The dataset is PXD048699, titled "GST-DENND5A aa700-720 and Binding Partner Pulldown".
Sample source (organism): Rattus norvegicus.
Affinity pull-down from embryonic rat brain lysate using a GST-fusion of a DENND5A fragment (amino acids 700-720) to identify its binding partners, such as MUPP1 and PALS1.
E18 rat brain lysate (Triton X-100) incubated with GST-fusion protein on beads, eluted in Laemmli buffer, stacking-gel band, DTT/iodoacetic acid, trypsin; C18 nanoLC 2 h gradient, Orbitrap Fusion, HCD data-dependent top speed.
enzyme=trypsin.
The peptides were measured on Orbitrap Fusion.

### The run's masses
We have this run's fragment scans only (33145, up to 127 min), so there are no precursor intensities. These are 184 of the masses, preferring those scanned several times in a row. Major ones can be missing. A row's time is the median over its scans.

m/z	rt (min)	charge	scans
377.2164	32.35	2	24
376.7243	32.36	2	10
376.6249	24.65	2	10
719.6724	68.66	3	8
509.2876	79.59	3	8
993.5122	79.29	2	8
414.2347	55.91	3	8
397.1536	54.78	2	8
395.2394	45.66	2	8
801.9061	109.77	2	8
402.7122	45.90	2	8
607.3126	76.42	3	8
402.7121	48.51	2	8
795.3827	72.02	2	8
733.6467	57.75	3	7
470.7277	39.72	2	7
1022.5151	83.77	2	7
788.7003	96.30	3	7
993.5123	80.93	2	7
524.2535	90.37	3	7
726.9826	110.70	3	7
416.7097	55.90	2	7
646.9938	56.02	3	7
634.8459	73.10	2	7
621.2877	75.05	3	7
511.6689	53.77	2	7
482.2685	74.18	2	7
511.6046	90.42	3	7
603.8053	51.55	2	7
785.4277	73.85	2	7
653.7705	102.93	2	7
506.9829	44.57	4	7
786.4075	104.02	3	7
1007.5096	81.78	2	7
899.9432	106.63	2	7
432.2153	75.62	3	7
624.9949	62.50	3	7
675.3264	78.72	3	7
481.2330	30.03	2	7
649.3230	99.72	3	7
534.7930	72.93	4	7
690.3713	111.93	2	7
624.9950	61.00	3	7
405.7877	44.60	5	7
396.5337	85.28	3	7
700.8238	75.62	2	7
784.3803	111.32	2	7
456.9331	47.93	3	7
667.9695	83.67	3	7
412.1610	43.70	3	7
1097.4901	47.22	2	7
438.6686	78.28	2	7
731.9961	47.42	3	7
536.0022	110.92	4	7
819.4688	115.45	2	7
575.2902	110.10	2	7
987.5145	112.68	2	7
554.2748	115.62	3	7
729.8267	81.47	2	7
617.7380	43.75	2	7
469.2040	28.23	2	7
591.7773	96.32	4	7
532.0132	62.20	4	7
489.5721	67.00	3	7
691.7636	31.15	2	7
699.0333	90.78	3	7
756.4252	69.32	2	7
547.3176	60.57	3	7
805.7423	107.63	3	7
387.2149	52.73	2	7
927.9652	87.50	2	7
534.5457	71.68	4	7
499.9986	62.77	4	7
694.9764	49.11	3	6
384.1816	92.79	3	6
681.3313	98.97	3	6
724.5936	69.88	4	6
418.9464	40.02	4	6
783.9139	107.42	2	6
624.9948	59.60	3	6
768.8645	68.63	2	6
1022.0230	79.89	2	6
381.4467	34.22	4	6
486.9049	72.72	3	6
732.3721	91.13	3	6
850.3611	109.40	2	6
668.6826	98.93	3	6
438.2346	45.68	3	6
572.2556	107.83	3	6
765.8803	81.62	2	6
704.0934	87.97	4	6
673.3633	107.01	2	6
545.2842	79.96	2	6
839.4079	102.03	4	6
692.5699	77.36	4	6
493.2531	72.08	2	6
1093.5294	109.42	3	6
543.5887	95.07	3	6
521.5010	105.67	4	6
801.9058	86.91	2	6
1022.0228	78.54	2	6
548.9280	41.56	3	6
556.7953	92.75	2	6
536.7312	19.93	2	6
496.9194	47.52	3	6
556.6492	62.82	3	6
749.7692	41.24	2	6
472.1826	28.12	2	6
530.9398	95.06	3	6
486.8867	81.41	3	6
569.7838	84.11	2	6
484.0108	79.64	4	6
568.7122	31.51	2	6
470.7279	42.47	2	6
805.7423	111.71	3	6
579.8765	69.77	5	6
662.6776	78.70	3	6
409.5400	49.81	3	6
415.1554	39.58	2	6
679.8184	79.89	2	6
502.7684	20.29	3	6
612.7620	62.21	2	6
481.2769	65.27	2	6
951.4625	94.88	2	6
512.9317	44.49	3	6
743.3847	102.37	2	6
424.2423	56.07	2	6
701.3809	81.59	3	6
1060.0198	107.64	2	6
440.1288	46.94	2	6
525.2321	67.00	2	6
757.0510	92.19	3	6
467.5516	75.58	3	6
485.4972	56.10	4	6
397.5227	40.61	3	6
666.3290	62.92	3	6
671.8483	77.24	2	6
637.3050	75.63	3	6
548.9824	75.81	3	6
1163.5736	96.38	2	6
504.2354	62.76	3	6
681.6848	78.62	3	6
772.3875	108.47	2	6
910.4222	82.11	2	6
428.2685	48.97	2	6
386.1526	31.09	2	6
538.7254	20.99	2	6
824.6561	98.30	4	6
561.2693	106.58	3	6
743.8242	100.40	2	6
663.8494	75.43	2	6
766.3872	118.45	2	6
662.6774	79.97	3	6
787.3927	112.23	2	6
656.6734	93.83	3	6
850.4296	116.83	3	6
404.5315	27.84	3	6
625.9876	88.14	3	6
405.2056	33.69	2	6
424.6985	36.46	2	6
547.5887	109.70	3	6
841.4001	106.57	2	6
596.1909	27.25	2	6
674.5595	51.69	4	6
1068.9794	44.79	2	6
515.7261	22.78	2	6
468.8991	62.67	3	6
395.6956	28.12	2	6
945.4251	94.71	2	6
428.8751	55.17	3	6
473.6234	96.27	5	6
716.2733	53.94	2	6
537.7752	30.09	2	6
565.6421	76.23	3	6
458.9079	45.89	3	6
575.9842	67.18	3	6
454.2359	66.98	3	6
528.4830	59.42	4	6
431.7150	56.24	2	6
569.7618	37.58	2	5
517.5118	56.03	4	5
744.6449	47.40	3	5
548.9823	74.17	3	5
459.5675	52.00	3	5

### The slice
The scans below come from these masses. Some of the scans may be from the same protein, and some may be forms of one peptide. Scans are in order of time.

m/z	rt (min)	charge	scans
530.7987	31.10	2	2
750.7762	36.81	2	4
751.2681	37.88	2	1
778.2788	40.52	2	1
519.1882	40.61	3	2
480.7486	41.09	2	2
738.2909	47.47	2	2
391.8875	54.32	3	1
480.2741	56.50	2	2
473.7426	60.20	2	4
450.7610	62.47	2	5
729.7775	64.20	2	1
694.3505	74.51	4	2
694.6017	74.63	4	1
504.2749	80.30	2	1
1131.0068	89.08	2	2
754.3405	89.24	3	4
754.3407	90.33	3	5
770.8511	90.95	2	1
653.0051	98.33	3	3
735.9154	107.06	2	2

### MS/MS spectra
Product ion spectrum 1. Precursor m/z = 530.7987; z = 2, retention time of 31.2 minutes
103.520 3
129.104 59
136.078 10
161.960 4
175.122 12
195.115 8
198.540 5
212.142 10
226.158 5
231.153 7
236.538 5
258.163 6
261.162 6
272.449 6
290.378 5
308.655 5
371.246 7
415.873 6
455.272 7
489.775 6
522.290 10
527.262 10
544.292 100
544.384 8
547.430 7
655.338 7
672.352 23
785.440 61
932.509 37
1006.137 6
Top hit: KFLQPGSQR (very high)
From: Glutathione S-transferase alpha-4 (Gsta4, P14942) (or a close relative)
What each peak is:
* 175.122 = y(1)
* 258.163 = b(2)-18
* 261.162 = int FL
* 371.246 = b(3)-18
* 522.290 = prec-17^2
* 527.262 = y(5)-17
* 544.292 = y(5)
* 672.352 = y(6)
* 785.440 = y(7)
* 932.509 = y(8)

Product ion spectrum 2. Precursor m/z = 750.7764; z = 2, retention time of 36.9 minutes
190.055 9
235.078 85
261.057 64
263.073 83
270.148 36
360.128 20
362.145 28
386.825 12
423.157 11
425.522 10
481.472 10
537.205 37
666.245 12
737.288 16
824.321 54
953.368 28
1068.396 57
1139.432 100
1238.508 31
Top hit: TC[+58.0055]VADESAENC[+58.0055]DK (very high)
What each peak is:
* 235.078 = a(2)
* 263.073 = b(2)
* 362.145 = b(3)
* 423.157 = y(3)
* 537.205 = y(4)
* 666.245 = y(5)
* 737.288 = y(6)
* 824.321 = y(7)
* 953.368 = y(8)
* 1068.396 = y(9)
* 1139.432 = y(10)
* 1238.508 = y(11)

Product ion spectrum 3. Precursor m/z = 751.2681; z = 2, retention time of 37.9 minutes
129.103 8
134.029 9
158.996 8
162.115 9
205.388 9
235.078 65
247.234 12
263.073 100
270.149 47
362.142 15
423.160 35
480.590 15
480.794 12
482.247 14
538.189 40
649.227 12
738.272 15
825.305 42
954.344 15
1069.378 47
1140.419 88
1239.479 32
Against scan 2, this peptide measures about 0.98 Da heavier. The peaks in common include that scan's b(2), b(3) and y(3). Moved by the same mass: scan 2's y(4) to 538.189, y(6) to 738.272, y(7) to 825.305, y(8) to 954.344, y(9) to 1069.378.
Top hit: TC[+58.0055]VADESAEN[+0.9840]C[+58.0055]DK (very high)
What each peak is:
* 129.103 = y(1)-18
* 235.078 = a(2)
* 263.073 = b(2)
* 362.142 = b(3)
* 423.160 = y(3)
* 538.189 = y(4)
* 649.227 = y(5)-18
* 738.272 = y(6)
* 825.305 = y(7)
* 954.344 = y(8)
* 1069.378 = y(9)
* 1140.419 = y(10)
* 1239.479 = y(11)

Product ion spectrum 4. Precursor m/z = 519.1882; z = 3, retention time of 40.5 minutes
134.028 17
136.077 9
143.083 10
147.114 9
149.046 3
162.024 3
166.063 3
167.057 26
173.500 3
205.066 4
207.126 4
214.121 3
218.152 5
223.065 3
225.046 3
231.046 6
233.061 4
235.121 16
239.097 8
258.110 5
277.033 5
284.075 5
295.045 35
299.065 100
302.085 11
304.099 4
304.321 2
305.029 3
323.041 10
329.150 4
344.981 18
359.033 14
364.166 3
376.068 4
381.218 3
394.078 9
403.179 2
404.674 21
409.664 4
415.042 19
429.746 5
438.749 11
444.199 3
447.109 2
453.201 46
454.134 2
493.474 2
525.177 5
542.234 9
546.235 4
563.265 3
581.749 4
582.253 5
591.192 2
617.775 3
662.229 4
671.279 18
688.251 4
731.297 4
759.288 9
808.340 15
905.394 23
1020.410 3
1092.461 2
Top hit: C[+58.0055]C[+58.0055]AAADPHEC[+58.0055]YAK (very high)
What each peak is:
* 134.028 = a(1)
* 136.077 = immonium Y
* 143.083 = int AA
* 147.114 = y(1)
* 205.066 = int C[+58.0055]A-28
* 207.126 = int PH-28
* 214.121 = int AAA
* 218.152 = y(2)
* 233.061 = int C[+58.0055]A
* 235.121 = int PH
* 258.110 = int AAD
* 295.045 = a(2)
* 304.099 = int C[+58.0055]AA
* 305.029 = b(2)-18
* 323.041 = b(2)
* 329.150 = int AAAD
* 364.166 = int PHE
* 376.068 = b(3)-18
* 381.218 = y(3)
* 394.078 = b(3)
* 404.674 = y(6)^2
* 444.199 = y(7)-18^2
* 447.109 = b(4)-18
* 453.201 = y(7)^2
* 454.134 = int EC[+58.0055]Y
* 542.234 = y(4)
* 546.235 = y(9)^2
* 581.749 = y(10)^2
* 582.253 = y(10)^2 isotope
* 591.192 = int HEC[+58.0055]Y
* 671.279 = y(5)
* 688.251 = int PHEC[+58.0055]Y
* 759.288 = int PHEC[+58.0055]YA
* 808.340 = y(6)
* 905.394 = y(7)

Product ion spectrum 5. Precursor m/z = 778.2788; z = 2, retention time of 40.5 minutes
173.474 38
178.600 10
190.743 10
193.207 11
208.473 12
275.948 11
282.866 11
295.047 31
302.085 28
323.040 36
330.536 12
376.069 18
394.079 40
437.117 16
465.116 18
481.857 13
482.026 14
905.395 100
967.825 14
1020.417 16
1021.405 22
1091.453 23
The same neutral mass as scan 4, in a different charge state and at about the same time. Recurring here: scan 4's b(2), b(3) and y(7).
Top hit: C[+58.0055]C[+58.0055]AAADPHEC[+58.0055]YAK (high)
What each peak is:
* 295.047 = a(2)
* 323.040 = b(2)
* 376.069 = b(3)-18
* 394.079 = b(3)
* 465.116 = b(4)
* 905.395 = y(7)
* 1020.417 = y(8)
* 1091.453 = y(9)

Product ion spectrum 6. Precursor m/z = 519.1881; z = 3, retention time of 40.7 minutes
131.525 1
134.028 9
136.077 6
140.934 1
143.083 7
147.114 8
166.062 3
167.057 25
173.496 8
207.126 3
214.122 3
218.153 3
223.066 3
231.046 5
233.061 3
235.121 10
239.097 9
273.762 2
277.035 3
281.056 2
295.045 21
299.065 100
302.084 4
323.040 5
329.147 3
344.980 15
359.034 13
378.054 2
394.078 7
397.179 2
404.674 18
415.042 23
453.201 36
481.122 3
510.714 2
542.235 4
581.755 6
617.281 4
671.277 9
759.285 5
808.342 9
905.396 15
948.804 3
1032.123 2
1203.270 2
The same precursor as scan 4 and at about the same time. Recurring here: that scan's y(2), y(4), y(5), y(6), y(6)^2, y(7), y(7)^2 and y(10)^2.
Top hit: C[+58.0055]C[+58.0055]AAADPHEC[+58.0055]YAK (very high)
What each peak is:
* 134.028 = a(1)
* 136.077 = immonium Y
* 147.114 = y(1)
* 214.122 = int AAA
* 218.153 = y(2)
* 295.045 = a(2)
* 323.040 = b(2)
* 329.147 = int AAAD
* 394.078 = b(3)
* 404.674 = y(6)^2
* 453.201 = y(7)^2
* 510.714 = y(8)^2
* 542.235 = y(4)
* 581.755 = y(10)^2
* 671.277 = y(5)
* 759.285 = int PHEC[+58.0055]YA
* 808.342 = y(6)
* 905.396 = y(7)

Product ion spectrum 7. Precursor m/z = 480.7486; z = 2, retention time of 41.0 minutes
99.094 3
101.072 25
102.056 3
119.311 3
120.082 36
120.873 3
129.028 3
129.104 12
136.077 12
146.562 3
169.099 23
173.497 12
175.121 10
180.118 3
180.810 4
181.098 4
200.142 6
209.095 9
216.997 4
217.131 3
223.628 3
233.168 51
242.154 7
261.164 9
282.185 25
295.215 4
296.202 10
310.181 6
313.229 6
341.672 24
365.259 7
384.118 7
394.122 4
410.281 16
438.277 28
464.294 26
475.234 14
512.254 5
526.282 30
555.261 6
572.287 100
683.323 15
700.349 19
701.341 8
Top hit: FLQPGS[+27.9949]QR (high)
From: Glutathione S-transferase alpha-4 (Gsta4, P14942) (or a close relative)
What each peak is:
* 101.072 = immonium Q
* 120.082 = immonium F
* 175.121 = y(1)
* 233.168 = a(2)
* 242.154 = int LQ
* 261.164 = b(2)
* 341.672 = y(6)-18^2
* 475.234 = y(4)
* 555.261 = y(5)-17
* 572.287 = y(5)
* 683.323 = y(6)-17
* 700.349 = y(6)

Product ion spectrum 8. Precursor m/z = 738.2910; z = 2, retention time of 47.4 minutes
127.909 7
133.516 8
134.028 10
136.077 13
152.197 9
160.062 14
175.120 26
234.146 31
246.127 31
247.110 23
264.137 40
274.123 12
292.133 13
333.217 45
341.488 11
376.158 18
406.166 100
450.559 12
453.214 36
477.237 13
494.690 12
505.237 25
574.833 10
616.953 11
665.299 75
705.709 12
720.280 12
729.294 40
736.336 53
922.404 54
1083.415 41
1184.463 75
Top hit: QYTC[+58.0055]GEAPDYDR (very high)
From: Glutathione S-transferase Mu 5 (Gstm5, Q9Z1B2)
What each peak is:
* 136.077 = immonium Y
* 175.120 = y(1)
* 264.137 = a(2)
* 274.123 = b(2)-18
* 292.133 = b(2)
* 376.158 = b(3)-17
* 453.214 = y(3)
* 665.299 = y(5)
* 729.294 = prec-18^2
* 736.336 = y(6)
* 922.404 = y(8)
* 1083.415 = y(9)
* 1184.463 = y(10)

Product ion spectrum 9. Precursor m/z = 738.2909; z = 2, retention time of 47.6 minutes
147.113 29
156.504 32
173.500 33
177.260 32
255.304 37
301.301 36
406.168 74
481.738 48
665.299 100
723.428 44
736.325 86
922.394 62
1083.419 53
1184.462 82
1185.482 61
The same precursor as scan 8 and at about the same time. Shared peaks include that scan's y(5), y(6), y(8), y(9) and y(10).
Top hit: QYTC[+58.0055]GEAPDYDR (high)
From: Glutathione S-transferase Mu 5 (Gstm5, Q9Z1B2)
What each peak is:
* 665.299 = y(5)
* 736.325 = y(6)
* 922.394 = y(8)
* 1083.419 = y(9)
* 1184.462 = y(10)

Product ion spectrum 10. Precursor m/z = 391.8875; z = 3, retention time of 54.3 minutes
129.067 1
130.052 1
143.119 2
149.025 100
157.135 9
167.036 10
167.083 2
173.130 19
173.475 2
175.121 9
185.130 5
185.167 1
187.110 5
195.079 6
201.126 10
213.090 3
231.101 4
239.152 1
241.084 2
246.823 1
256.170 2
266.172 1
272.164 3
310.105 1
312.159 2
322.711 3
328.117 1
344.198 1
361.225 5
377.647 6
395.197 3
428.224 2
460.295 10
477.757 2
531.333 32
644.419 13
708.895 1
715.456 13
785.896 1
Top hit: EESLALAVK[+58.0055]R (moderate)
From: Glutathione S-transferase alpha-4 (Gsta4, P14942), if the peptide is right
What each peak is:
* 175.121 = y(1)
* 231.101 = a(2)
* 241.084 = b(2)-18
* 256.170 = int ALA
* 266.172 = y(4)^2
* 272.164 = int SLA
* 322.711 = y(5)^2
* 328.117 = b(3)-18
* 344.198 = y(2)-17
* 361.225 = y(2)
* 460.295 = y(3)
* 531.333 = y(4)
* 644.419 = y(5)
* 715.456 = y(6)

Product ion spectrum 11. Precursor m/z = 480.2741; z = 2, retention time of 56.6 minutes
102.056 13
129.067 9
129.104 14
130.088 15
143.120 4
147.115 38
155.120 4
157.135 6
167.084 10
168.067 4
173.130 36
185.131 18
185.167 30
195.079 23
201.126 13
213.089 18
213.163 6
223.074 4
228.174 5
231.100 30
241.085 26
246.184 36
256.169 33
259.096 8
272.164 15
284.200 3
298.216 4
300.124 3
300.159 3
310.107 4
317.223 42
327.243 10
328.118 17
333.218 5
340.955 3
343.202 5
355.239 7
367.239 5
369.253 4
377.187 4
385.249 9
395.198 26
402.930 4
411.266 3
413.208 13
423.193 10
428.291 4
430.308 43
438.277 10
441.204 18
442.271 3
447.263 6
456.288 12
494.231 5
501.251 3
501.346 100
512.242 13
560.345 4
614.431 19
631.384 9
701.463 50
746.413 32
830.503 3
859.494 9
Top hit: EESLALAVK (very high)
From: Glutathione S-transferase alpha-4 (Gsta4, P14942)
What each peak is:
* 102.056 = a(1)
* 129.104 = y(1)-18
* 130.088 = y(1)-17
* 147.115 = y(1)
* 157.135 = int LA-28
* 173.130 = int SL-28
* 185.131 = int LA
* 201.126 = int SL
* 228.174 = y(2)-18
* 231.100 = a(2)
* 241.085 = b(2)-18
* 246.184 = y(2)
* 256.169 = int ALA
* 259.096 = b(2)
* 272.164 = int SLA
* 284.200 = int LAV
* 298.216 = int LAL
* 317.223 = y(3)
* 328.118 = b(3)-18
* 355.239 = int ALAV
* 369.253 = int LALA
* 385.249 = int SLAL
* 430.308 = y(4)
* 441.204 = b(4)-18
* 501.346 = y(5)
* 512.242 = b(5)-18
* 614.431 = y(6)
* 701.463 = y(7)
* 830.503 = y(8)

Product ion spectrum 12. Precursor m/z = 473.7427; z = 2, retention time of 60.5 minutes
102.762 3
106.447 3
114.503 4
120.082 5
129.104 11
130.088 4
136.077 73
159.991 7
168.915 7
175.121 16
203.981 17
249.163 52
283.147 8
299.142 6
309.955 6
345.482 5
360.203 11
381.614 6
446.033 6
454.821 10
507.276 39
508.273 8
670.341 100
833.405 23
Top hit: LYYFQGR (very high)
From: Glutathione S-transferase alpha-4 (Gsta4, P14942)
What each peak is:
* 120.082 = immonium F
* 136.077 = immonium Y
* 175.121 = y(1)
* 249.163 = a(2)
* 360.203 = y(3)
* 507.276 = y(4)
* 670.341 = y(5)
* 833.405 = y(6)

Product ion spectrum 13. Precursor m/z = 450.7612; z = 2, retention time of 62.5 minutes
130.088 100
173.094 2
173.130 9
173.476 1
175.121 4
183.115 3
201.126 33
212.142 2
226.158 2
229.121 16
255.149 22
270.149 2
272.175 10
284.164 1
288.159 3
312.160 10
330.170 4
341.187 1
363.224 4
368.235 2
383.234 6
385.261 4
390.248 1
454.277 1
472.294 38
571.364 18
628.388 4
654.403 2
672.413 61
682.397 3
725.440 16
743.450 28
Top hit: IDTVLSPR (low)
What each peak is:
* 175.121 = y(1)
* 201.126 = a(2)
* 229.121 = b(2)
* 255.149 = y(2)-17
* 272.175 = y(2)
* 312.160 = b(3)-18
* 330.170 = b(3)
* 472.294 = y(4)
* 571.364 = y(5)
* 654.403 = y(6)-18
* 672.413 = y(6)

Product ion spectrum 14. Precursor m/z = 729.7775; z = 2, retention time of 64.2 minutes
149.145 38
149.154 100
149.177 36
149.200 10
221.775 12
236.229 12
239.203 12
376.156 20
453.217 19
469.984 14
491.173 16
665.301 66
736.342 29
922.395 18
Against scan 8, this peptide measures about 17.03 Da lighter. Shared peaks include scan 8's y(3), y(5) and y(8).
Top hit: [-17.0265]-QYTC[+58.0055]GEAPDYDR (high)
From: Glutathione S-transferase Mu 5 (Gstm5, Q9Z1B2)
What each peak is:
* 376.156 = b(3)
* 453.217 = y(3)
* 665.301 = y(5)
* 922.395 = y(8)

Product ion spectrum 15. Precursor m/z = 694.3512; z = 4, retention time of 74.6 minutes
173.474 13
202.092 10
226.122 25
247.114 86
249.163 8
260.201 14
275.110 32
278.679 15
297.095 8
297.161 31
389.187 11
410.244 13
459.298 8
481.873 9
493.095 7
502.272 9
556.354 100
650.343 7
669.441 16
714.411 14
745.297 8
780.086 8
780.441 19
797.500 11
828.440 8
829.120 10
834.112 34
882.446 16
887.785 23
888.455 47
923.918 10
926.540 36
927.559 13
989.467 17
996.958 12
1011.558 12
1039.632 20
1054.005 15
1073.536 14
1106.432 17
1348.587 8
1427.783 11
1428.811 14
Top hit: LC[+58.0055]YNSNHESLKPQYLEQLPAQLK (very high)
From: Glutathione S-transferase Mu 5 (Gstm5, Q9Z1B2)
What each peak is:
* 226.122 = int PQ
* 247.114 = a(2)
* 260.201 = y(2)
* 275.110 = b(2)
* 278.679 = y(5)^2
* 297.161 = int PAQ
* 389.187 = int PQY
* 410.244 = int QLPA
* 459.298 = y(4)
* 502.272 = int PQYL
* 556.354 = y(5)
* 669.441 = y(6)
* 714.411 = y(12)^2
* 797.500 = y(7)
* 834.112 = y(21)^3
* 887.785 = y(22)^3
* 926.540 = y(8)
* 989.467 = b(16)^2
* 1011.558 = y(17)^2
* 1039.632 = y(9)
* 1106.432 = b(9)

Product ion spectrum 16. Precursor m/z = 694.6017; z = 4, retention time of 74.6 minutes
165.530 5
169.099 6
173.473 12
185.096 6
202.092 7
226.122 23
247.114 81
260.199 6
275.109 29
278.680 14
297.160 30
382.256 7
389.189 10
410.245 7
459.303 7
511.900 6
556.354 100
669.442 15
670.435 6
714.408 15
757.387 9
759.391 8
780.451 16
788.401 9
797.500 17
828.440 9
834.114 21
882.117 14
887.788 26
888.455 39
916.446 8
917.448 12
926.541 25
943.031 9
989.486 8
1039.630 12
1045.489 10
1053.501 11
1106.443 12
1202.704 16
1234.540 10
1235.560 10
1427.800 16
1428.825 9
Top hit: LC[+58.0055]YNSNHESLKPQYLEQLPAQLK isolated at M+1 (very high)
From: Glutathione S-transferase Mu 5 (Gstm5, Q9Z1B2)
What each peak is:
* 169.099 = int PA
* 226.122 = int PQ
* 247.114 = a(2)
* 260.199 = y(2)
* 275.109 = b(2)
* 278.680 = y(5)^2
* 297.160 = int PAQ
* 389.189 = int PQY
* 410.245 = int QLPA
* 459.303 = y(4)
* 556.354 = y(5)
* 669.442 = y(6)
* 714.408 = y(12)^2
* 797.500 = y(7)
* 834.114 = y(21)^3
* 887.788 = y(22)^3
* 916.446 = b(15)-17^2
* 926.541 = y(8)
* 943.031 = y(16)^2
* 989.486 = b(16)^2
* 1039.630 = y(9)
* 1053.501 = b(17)^2
* 1106.443 = b(9)
* 1202.704 = y(10)
* 1427.800 = y(12)

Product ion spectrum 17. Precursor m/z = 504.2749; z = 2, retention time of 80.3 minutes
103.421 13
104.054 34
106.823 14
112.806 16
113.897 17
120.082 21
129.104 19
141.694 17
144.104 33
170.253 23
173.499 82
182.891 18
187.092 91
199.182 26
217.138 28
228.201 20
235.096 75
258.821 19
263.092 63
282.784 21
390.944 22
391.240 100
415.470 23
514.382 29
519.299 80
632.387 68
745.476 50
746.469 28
Top hit: MMIIGAPFK (very high)
From: Glutathione S-transferase alpha-4 (Gsta4, P14942)
What each peak is:
* 104.054 = immonium M
* 120.082 = immonium F
* 129.104 = y(1)-18
* 235.096 = a(2)
* 263.092 = b(2)
* 391.240 = y(3)
* 519.299 = y(5)
* 632.387 = y(6)

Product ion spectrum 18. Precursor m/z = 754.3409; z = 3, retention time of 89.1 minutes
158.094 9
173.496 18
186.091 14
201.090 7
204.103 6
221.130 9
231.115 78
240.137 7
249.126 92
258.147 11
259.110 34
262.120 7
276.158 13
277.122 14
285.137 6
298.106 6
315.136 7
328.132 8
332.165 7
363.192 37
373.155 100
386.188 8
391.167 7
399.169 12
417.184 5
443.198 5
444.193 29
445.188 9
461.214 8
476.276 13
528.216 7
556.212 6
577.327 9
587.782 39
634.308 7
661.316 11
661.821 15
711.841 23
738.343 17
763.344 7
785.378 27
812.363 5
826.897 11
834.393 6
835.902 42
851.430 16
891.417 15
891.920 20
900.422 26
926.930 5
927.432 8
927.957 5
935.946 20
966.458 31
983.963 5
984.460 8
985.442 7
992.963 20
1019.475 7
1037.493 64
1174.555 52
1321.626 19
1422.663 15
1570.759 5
Top hit: EFNAETFTFHADIC[+58.0055]TLSEK (very high)
What each peak is:
* 158.094 = int NA-28
* 186.091 = int NA
* 201.090 = int AE
* 249.126 = a(2)
* 258.147 = y(2)-18
* 259.110 = b(2)-18
* 262.120 = int FN
* 276.158 = y(2)
* 277.122 = b(2)
* 285.137 = int FH
* 315.136 = int NAE
* 363.192 = y(3)
* 373.155 = b(3)-18
* 386.188 = int TFH
* 391.167 = b(3)
* 444.193 = b(4)-18
* 476.276 = y(4)
* 577.327 = y(5)
* 587.782 = y(10)^2
* 661.316 = y(11)^2
* 661.821 = y(11)^2 isotope
* 711.841 = y(12)^2
* 738.343 = y(6)
* 785.378 = y(13)^2
* 826.897 = y(14)-18^2
* 835.902 = y(14)^2
* 851.430 = y(7)
* 891.417 = y(15)-18^2
* 891.920 = y(15)-18^2 isotope
* 900.422 = y(15)^2
* 926.930 = y(16)-18^2
* 927.432 = y(16)-17^2
* 935.946 = y(16)^2
* 966.458 = y(8)
* 983.963 = y(17)-18^2
* 984.460 = y(17)-18^2 isotope
* 992.963 = y(17)^2
* 1019.475 = y(9)-18
* 1037.493 = y(9)
* 1174.555 = y(10)
* 1321.626 = y(11)
* 1422.663 = y(12)

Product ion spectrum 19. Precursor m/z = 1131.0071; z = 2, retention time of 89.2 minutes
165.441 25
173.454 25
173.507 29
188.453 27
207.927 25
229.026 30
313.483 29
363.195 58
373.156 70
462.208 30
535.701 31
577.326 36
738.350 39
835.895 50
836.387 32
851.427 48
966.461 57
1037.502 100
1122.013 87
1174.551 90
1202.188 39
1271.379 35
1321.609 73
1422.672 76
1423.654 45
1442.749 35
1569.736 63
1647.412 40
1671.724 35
The same neutral mass as scan 18, in a different charge state and at about the same time. The peaks in common include scan 18's y(6), y(7), y(8), y(9), y(10), y(11), y(12) and y(14)^2.
Top hit: EFNAETFTFHADIC[+58.0055]TLSEK (very high)
What each peak is:
* 363.195 = y(3)
* 373.156 = b(3)-18
* 462.208 = b(4)
* 577.326 = y(5)
* 738.350 = y(6)
* 835.895 = y(14)^2
* 851.427 = y(7)
* 966.461 = y(8)
* 1037.502 = y(9)
* 1122.013 = prec-18^2
* 1174.551 = y(10)
* 1321.609 = y(11)
* 1422.672 = y(12)
* 1569.736 = y(13)

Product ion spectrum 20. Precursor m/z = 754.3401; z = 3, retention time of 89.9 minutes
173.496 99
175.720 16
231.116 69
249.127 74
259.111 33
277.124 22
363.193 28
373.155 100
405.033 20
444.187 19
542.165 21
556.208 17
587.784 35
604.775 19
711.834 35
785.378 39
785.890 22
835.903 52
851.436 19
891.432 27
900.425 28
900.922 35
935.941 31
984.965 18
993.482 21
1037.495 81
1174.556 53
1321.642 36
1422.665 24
The same neutral mass as scan 19, in a different charge state. The peaks in common include that scan's y(3), y(7), y(9), y(10), y(12) and y(14)^2.
Top hit: EFNAETFTFHADIC[+58.0055]TLSEK (high)
What each peak is:
* 249.127 = a(2)
* 259.111 = b(2)-18
* 277.124 = b(2)
* 363.193 = y(3)
* 373.155 = b(3)-18
* 587.784 = y(10)^2
* 785.378 = y(13)^2
* 835.903 = y(14)^2
* 851.436 = y(7)
* 900.425 = y(15)^2
* 900.922 = y(15)^2 isotope
* 935.941 = y(16)^2
* 1037.495 = y(9)
* 1174.556 = y(10)
* 1422.665 = y(12)

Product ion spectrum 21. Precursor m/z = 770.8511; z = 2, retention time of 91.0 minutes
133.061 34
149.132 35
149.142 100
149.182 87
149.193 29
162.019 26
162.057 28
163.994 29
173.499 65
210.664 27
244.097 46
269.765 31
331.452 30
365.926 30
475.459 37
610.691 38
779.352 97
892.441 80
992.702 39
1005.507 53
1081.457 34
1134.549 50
Top hit: DQYELLC[+58.0055]LDNTR (high)
What each peak is:
* 244.097 = b(2)
* 1005.507 = y(8)
* 1134.549 = y(9)

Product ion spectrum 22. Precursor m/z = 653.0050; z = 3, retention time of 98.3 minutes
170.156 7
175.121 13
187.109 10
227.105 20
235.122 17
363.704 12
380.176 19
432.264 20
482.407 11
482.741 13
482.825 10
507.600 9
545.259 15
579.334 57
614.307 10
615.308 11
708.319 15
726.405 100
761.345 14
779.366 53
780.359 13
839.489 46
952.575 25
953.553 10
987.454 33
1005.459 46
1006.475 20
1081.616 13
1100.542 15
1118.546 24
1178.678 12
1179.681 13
Top hit: HPYFYAPELLFFAK[+58.0055]R (moderate)
What each peak is:
* 175.121 = y(1)
* 227.105 = int PE
* 235.122 = b(2)
* 363.704 = y(5)^2
* 380.176 = b(3)-18
* 432.264 = y(3)
* 545.259 = b(4)
* 579.334 = y(4)
* 708.319 = b(5)
* 726.405 = y(5)
* 761.345 = b(6)-18
* 779.366 = b(6)
* 839.489 = y(6)
* 952.575 = y(7)
* 987.454 = b(8)-18
* 1005.459 = b(8)
* 1081.616 = y(8)
* 1100.542 = b(9)-18
* 1118.546 = b(9)
* 1178.678 = y(9)
* 1179.681 = y(9) isotope

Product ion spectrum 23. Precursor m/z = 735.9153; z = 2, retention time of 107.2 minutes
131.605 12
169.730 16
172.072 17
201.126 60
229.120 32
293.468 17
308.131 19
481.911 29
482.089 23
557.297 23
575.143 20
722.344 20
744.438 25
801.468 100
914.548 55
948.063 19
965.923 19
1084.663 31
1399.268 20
Top hit: DIASGLIGPLIIC[+58.0055]K (moderate) / DIASGLIGPLILC[+58.0055]K (very low)
Mass alone cannot separate the I and L versions.
What each peak is (first sequence):
* 201.126 = a(2)
* 229.120 = b(2)
* 308.131 = y(2)
* 557.297 = b(6)
* 744.438 = y(6)
* 801.468 = y(7)
* 914.548 = y(8)
* 1084.663 = y(10)

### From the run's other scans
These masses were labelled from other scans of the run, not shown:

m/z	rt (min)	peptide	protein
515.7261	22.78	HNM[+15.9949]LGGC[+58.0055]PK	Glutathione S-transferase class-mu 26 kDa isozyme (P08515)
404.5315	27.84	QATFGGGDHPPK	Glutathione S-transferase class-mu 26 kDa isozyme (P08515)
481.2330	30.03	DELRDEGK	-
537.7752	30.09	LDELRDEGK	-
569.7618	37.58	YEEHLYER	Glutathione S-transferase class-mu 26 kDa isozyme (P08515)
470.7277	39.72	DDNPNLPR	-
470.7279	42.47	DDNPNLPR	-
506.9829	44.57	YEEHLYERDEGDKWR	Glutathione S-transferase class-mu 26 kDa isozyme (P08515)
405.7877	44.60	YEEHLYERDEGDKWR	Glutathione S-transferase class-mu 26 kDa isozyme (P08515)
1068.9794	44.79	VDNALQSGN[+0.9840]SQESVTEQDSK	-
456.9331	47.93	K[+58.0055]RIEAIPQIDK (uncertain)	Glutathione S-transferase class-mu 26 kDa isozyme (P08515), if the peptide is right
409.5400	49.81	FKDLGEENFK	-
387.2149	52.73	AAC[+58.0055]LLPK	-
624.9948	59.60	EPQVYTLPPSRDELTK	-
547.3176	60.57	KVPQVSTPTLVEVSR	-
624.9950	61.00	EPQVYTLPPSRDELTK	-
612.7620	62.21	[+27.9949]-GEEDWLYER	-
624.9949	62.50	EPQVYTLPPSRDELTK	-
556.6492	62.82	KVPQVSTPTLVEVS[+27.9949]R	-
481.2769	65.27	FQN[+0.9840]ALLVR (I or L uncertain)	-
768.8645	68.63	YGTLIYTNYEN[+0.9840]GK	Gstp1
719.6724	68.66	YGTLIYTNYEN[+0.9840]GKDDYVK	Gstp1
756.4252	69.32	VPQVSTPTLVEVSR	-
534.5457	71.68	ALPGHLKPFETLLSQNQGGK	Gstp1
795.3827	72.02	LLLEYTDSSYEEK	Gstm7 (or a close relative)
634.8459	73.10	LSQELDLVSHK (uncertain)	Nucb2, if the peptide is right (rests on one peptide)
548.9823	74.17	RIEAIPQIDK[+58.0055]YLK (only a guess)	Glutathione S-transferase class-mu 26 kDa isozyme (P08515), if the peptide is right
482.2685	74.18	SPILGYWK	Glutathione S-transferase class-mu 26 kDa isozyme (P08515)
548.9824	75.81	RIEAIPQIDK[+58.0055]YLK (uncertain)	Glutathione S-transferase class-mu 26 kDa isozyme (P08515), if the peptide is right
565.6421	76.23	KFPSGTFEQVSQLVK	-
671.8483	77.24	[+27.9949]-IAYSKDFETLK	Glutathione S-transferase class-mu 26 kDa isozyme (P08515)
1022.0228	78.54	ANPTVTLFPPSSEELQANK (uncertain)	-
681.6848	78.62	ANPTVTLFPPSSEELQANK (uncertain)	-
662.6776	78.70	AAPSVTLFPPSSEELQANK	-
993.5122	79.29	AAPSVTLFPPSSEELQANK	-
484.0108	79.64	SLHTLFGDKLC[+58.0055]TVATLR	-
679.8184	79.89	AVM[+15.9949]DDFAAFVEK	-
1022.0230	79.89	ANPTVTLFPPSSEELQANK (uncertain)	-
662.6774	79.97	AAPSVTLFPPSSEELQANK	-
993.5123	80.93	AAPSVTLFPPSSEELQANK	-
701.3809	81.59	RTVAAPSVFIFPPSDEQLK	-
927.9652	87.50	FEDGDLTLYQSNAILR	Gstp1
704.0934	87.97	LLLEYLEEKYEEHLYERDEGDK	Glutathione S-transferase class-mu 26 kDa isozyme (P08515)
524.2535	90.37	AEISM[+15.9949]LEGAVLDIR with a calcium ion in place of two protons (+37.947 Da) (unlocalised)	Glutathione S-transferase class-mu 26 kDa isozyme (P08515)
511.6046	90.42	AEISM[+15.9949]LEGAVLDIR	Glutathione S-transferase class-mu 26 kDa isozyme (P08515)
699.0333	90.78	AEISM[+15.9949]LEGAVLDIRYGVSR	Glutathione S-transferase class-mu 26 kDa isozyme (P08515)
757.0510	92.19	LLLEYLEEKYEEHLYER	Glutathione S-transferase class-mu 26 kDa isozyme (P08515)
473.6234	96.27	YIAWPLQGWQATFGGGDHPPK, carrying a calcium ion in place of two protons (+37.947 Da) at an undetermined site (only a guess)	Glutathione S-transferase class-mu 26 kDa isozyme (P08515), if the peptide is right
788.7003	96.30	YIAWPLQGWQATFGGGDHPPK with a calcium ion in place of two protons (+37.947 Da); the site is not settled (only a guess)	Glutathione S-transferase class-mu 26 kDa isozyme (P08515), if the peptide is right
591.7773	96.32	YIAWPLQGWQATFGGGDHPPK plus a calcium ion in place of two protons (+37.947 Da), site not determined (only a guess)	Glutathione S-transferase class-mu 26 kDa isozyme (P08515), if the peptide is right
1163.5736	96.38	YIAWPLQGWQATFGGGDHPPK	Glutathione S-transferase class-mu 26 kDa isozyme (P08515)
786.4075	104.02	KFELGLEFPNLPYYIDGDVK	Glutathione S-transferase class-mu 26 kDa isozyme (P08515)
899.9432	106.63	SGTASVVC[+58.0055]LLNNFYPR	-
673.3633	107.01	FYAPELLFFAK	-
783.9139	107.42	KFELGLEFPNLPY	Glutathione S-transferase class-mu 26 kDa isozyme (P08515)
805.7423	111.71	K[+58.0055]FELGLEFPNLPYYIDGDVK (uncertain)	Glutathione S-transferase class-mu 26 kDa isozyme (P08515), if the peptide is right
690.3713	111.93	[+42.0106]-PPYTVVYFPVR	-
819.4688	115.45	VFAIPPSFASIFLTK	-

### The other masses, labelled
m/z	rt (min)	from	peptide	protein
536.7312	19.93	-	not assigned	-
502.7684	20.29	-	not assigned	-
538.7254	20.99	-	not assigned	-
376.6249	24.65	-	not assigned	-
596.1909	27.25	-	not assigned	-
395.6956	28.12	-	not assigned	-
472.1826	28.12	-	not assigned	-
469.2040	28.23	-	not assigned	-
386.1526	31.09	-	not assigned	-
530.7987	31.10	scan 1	KFLQPGSQR	Gsta4 (or a close relative)
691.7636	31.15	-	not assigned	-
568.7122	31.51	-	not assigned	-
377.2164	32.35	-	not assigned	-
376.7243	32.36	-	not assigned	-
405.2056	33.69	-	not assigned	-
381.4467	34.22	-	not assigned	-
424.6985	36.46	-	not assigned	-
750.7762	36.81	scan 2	TC[+58.0055]VADESAENC[+58.0055]DK	-
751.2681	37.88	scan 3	TC[+58.0055]VADESAEN[+0.9840]C[+58.0055]DK	-
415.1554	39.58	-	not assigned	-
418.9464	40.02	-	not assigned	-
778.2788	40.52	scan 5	C[+58.0055]C[+58.0055]AAADPHEC[+58.0055]YAK	-
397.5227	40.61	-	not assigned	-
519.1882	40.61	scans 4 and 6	C[+58.0055]C[+58.0055]AAADPHEC[+58.0055]YAK	-
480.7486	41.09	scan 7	FLQPGS[+27.9949]QR	Gsta4 (or a close relative)
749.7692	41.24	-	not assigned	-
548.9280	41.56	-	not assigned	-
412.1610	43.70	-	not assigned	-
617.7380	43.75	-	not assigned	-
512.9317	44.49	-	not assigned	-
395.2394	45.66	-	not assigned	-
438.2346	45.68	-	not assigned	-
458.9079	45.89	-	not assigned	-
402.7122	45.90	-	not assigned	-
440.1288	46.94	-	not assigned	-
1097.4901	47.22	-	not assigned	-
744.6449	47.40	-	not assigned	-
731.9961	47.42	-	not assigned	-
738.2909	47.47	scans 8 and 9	QYTC[+58.0055]GEAPDYDR	Gstm5
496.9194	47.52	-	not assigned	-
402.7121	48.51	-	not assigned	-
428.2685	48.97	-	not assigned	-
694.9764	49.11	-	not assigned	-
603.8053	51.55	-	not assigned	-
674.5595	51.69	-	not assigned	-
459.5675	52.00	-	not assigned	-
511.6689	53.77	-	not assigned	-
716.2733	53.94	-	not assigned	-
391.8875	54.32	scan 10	EESLALAVK[+58.0055]R (uncertain)	Gsta4, if the peptide is right
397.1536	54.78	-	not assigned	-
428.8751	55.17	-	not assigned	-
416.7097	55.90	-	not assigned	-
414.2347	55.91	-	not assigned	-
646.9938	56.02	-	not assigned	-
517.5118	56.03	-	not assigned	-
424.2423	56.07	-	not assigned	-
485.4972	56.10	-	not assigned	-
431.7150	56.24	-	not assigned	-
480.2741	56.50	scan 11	EESLALAVK	Gsta4
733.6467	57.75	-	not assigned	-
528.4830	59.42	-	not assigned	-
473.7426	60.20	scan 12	LYYFQGR	Gsta4
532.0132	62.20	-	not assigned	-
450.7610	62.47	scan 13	IDTVLSPR (uncertain)	-
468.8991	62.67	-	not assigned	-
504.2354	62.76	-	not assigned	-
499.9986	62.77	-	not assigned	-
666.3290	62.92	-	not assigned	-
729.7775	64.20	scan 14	[-17.0265]-QYTC[+58.0055]GEAPDYDR	Gstm5
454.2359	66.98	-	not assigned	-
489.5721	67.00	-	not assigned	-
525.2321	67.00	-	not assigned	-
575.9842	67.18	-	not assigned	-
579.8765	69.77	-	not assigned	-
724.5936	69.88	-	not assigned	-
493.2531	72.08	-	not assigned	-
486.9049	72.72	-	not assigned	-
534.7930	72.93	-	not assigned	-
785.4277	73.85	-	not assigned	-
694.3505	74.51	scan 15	LC[+58.0055]YNSNHESLKPQYLEQLPAQLK	Gstm5
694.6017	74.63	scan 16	LC[+58.0055]YNSNHESLKPQYLEQLPAQLK isolated at M+1	Gstm5
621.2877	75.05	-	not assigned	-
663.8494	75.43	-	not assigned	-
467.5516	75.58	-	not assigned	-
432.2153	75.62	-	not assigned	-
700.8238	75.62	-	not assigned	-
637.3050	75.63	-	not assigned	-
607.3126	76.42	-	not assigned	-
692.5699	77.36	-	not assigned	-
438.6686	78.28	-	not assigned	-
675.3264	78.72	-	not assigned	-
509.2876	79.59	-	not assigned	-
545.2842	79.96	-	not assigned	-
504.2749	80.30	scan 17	MMIIGAPFK	Gsta4
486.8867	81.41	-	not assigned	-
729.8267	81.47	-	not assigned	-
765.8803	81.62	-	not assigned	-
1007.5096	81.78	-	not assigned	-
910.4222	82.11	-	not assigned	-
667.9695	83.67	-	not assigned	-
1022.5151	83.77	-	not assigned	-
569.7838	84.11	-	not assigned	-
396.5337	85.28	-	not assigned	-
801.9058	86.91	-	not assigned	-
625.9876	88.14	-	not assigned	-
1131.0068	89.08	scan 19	EFNAETFTFHADIC[+58.0055]TLSEK	-
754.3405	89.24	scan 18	EFNAETFTFHADIC[+58.0055]TLSEK	-
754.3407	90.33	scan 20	EFNAETFTFHADIC[+58.0055]TLSEK	-
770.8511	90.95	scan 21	DQYELLC[+58.0055]LDNTR	-
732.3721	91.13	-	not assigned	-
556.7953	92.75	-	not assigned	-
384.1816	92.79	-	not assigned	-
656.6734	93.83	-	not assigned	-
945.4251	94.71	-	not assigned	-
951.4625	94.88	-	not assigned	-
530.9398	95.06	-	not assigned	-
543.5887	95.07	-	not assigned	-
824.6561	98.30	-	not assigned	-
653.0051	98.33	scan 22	HPYFYAPELLFFAK[+58.0055]R (uncertain)	-
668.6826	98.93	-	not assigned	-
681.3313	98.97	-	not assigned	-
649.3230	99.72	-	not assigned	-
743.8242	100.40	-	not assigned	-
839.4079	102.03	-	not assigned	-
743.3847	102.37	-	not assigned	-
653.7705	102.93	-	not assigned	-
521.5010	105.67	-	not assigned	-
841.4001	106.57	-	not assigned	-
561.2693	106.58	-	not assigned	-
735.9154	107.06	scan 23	DIASGLIGPLIIC[+58.0055]K (I or L uncertain)	-
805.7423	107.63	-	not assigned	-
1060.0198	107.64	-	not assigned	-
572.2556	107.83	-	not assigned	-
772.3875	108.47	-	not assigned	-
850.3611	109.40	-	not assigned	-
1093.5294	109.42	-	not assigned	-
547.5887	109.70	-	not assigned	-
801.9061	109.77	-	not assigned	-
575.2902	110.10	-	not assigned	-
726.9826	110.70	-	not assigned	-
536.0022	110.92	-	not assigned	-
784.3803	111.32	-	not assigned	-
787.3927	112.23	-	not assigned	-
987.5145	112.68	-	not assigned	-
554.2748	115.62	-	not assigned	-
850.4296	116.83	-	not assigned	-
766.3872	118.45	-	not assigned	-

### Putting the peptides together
- Scans 1, 7, 11, 12 and 17: 5 peptides of Glutathione S-transferase alpha-4 (Gsta4, P14942). These scans cover residues 7-13, 104-112, 118-126 and 196-204 of its 222 residues. 2 of the peptides could also come from a close relative. Scan 10 may belong here too.
- Scans 8, 9, 14, 15 and 16: 2 peptides of Glutathione S-transferase Mu 5 (Gstm5, Q9Z1B2). These scans cover residues 36-47 and 118-140 of its 225 residues.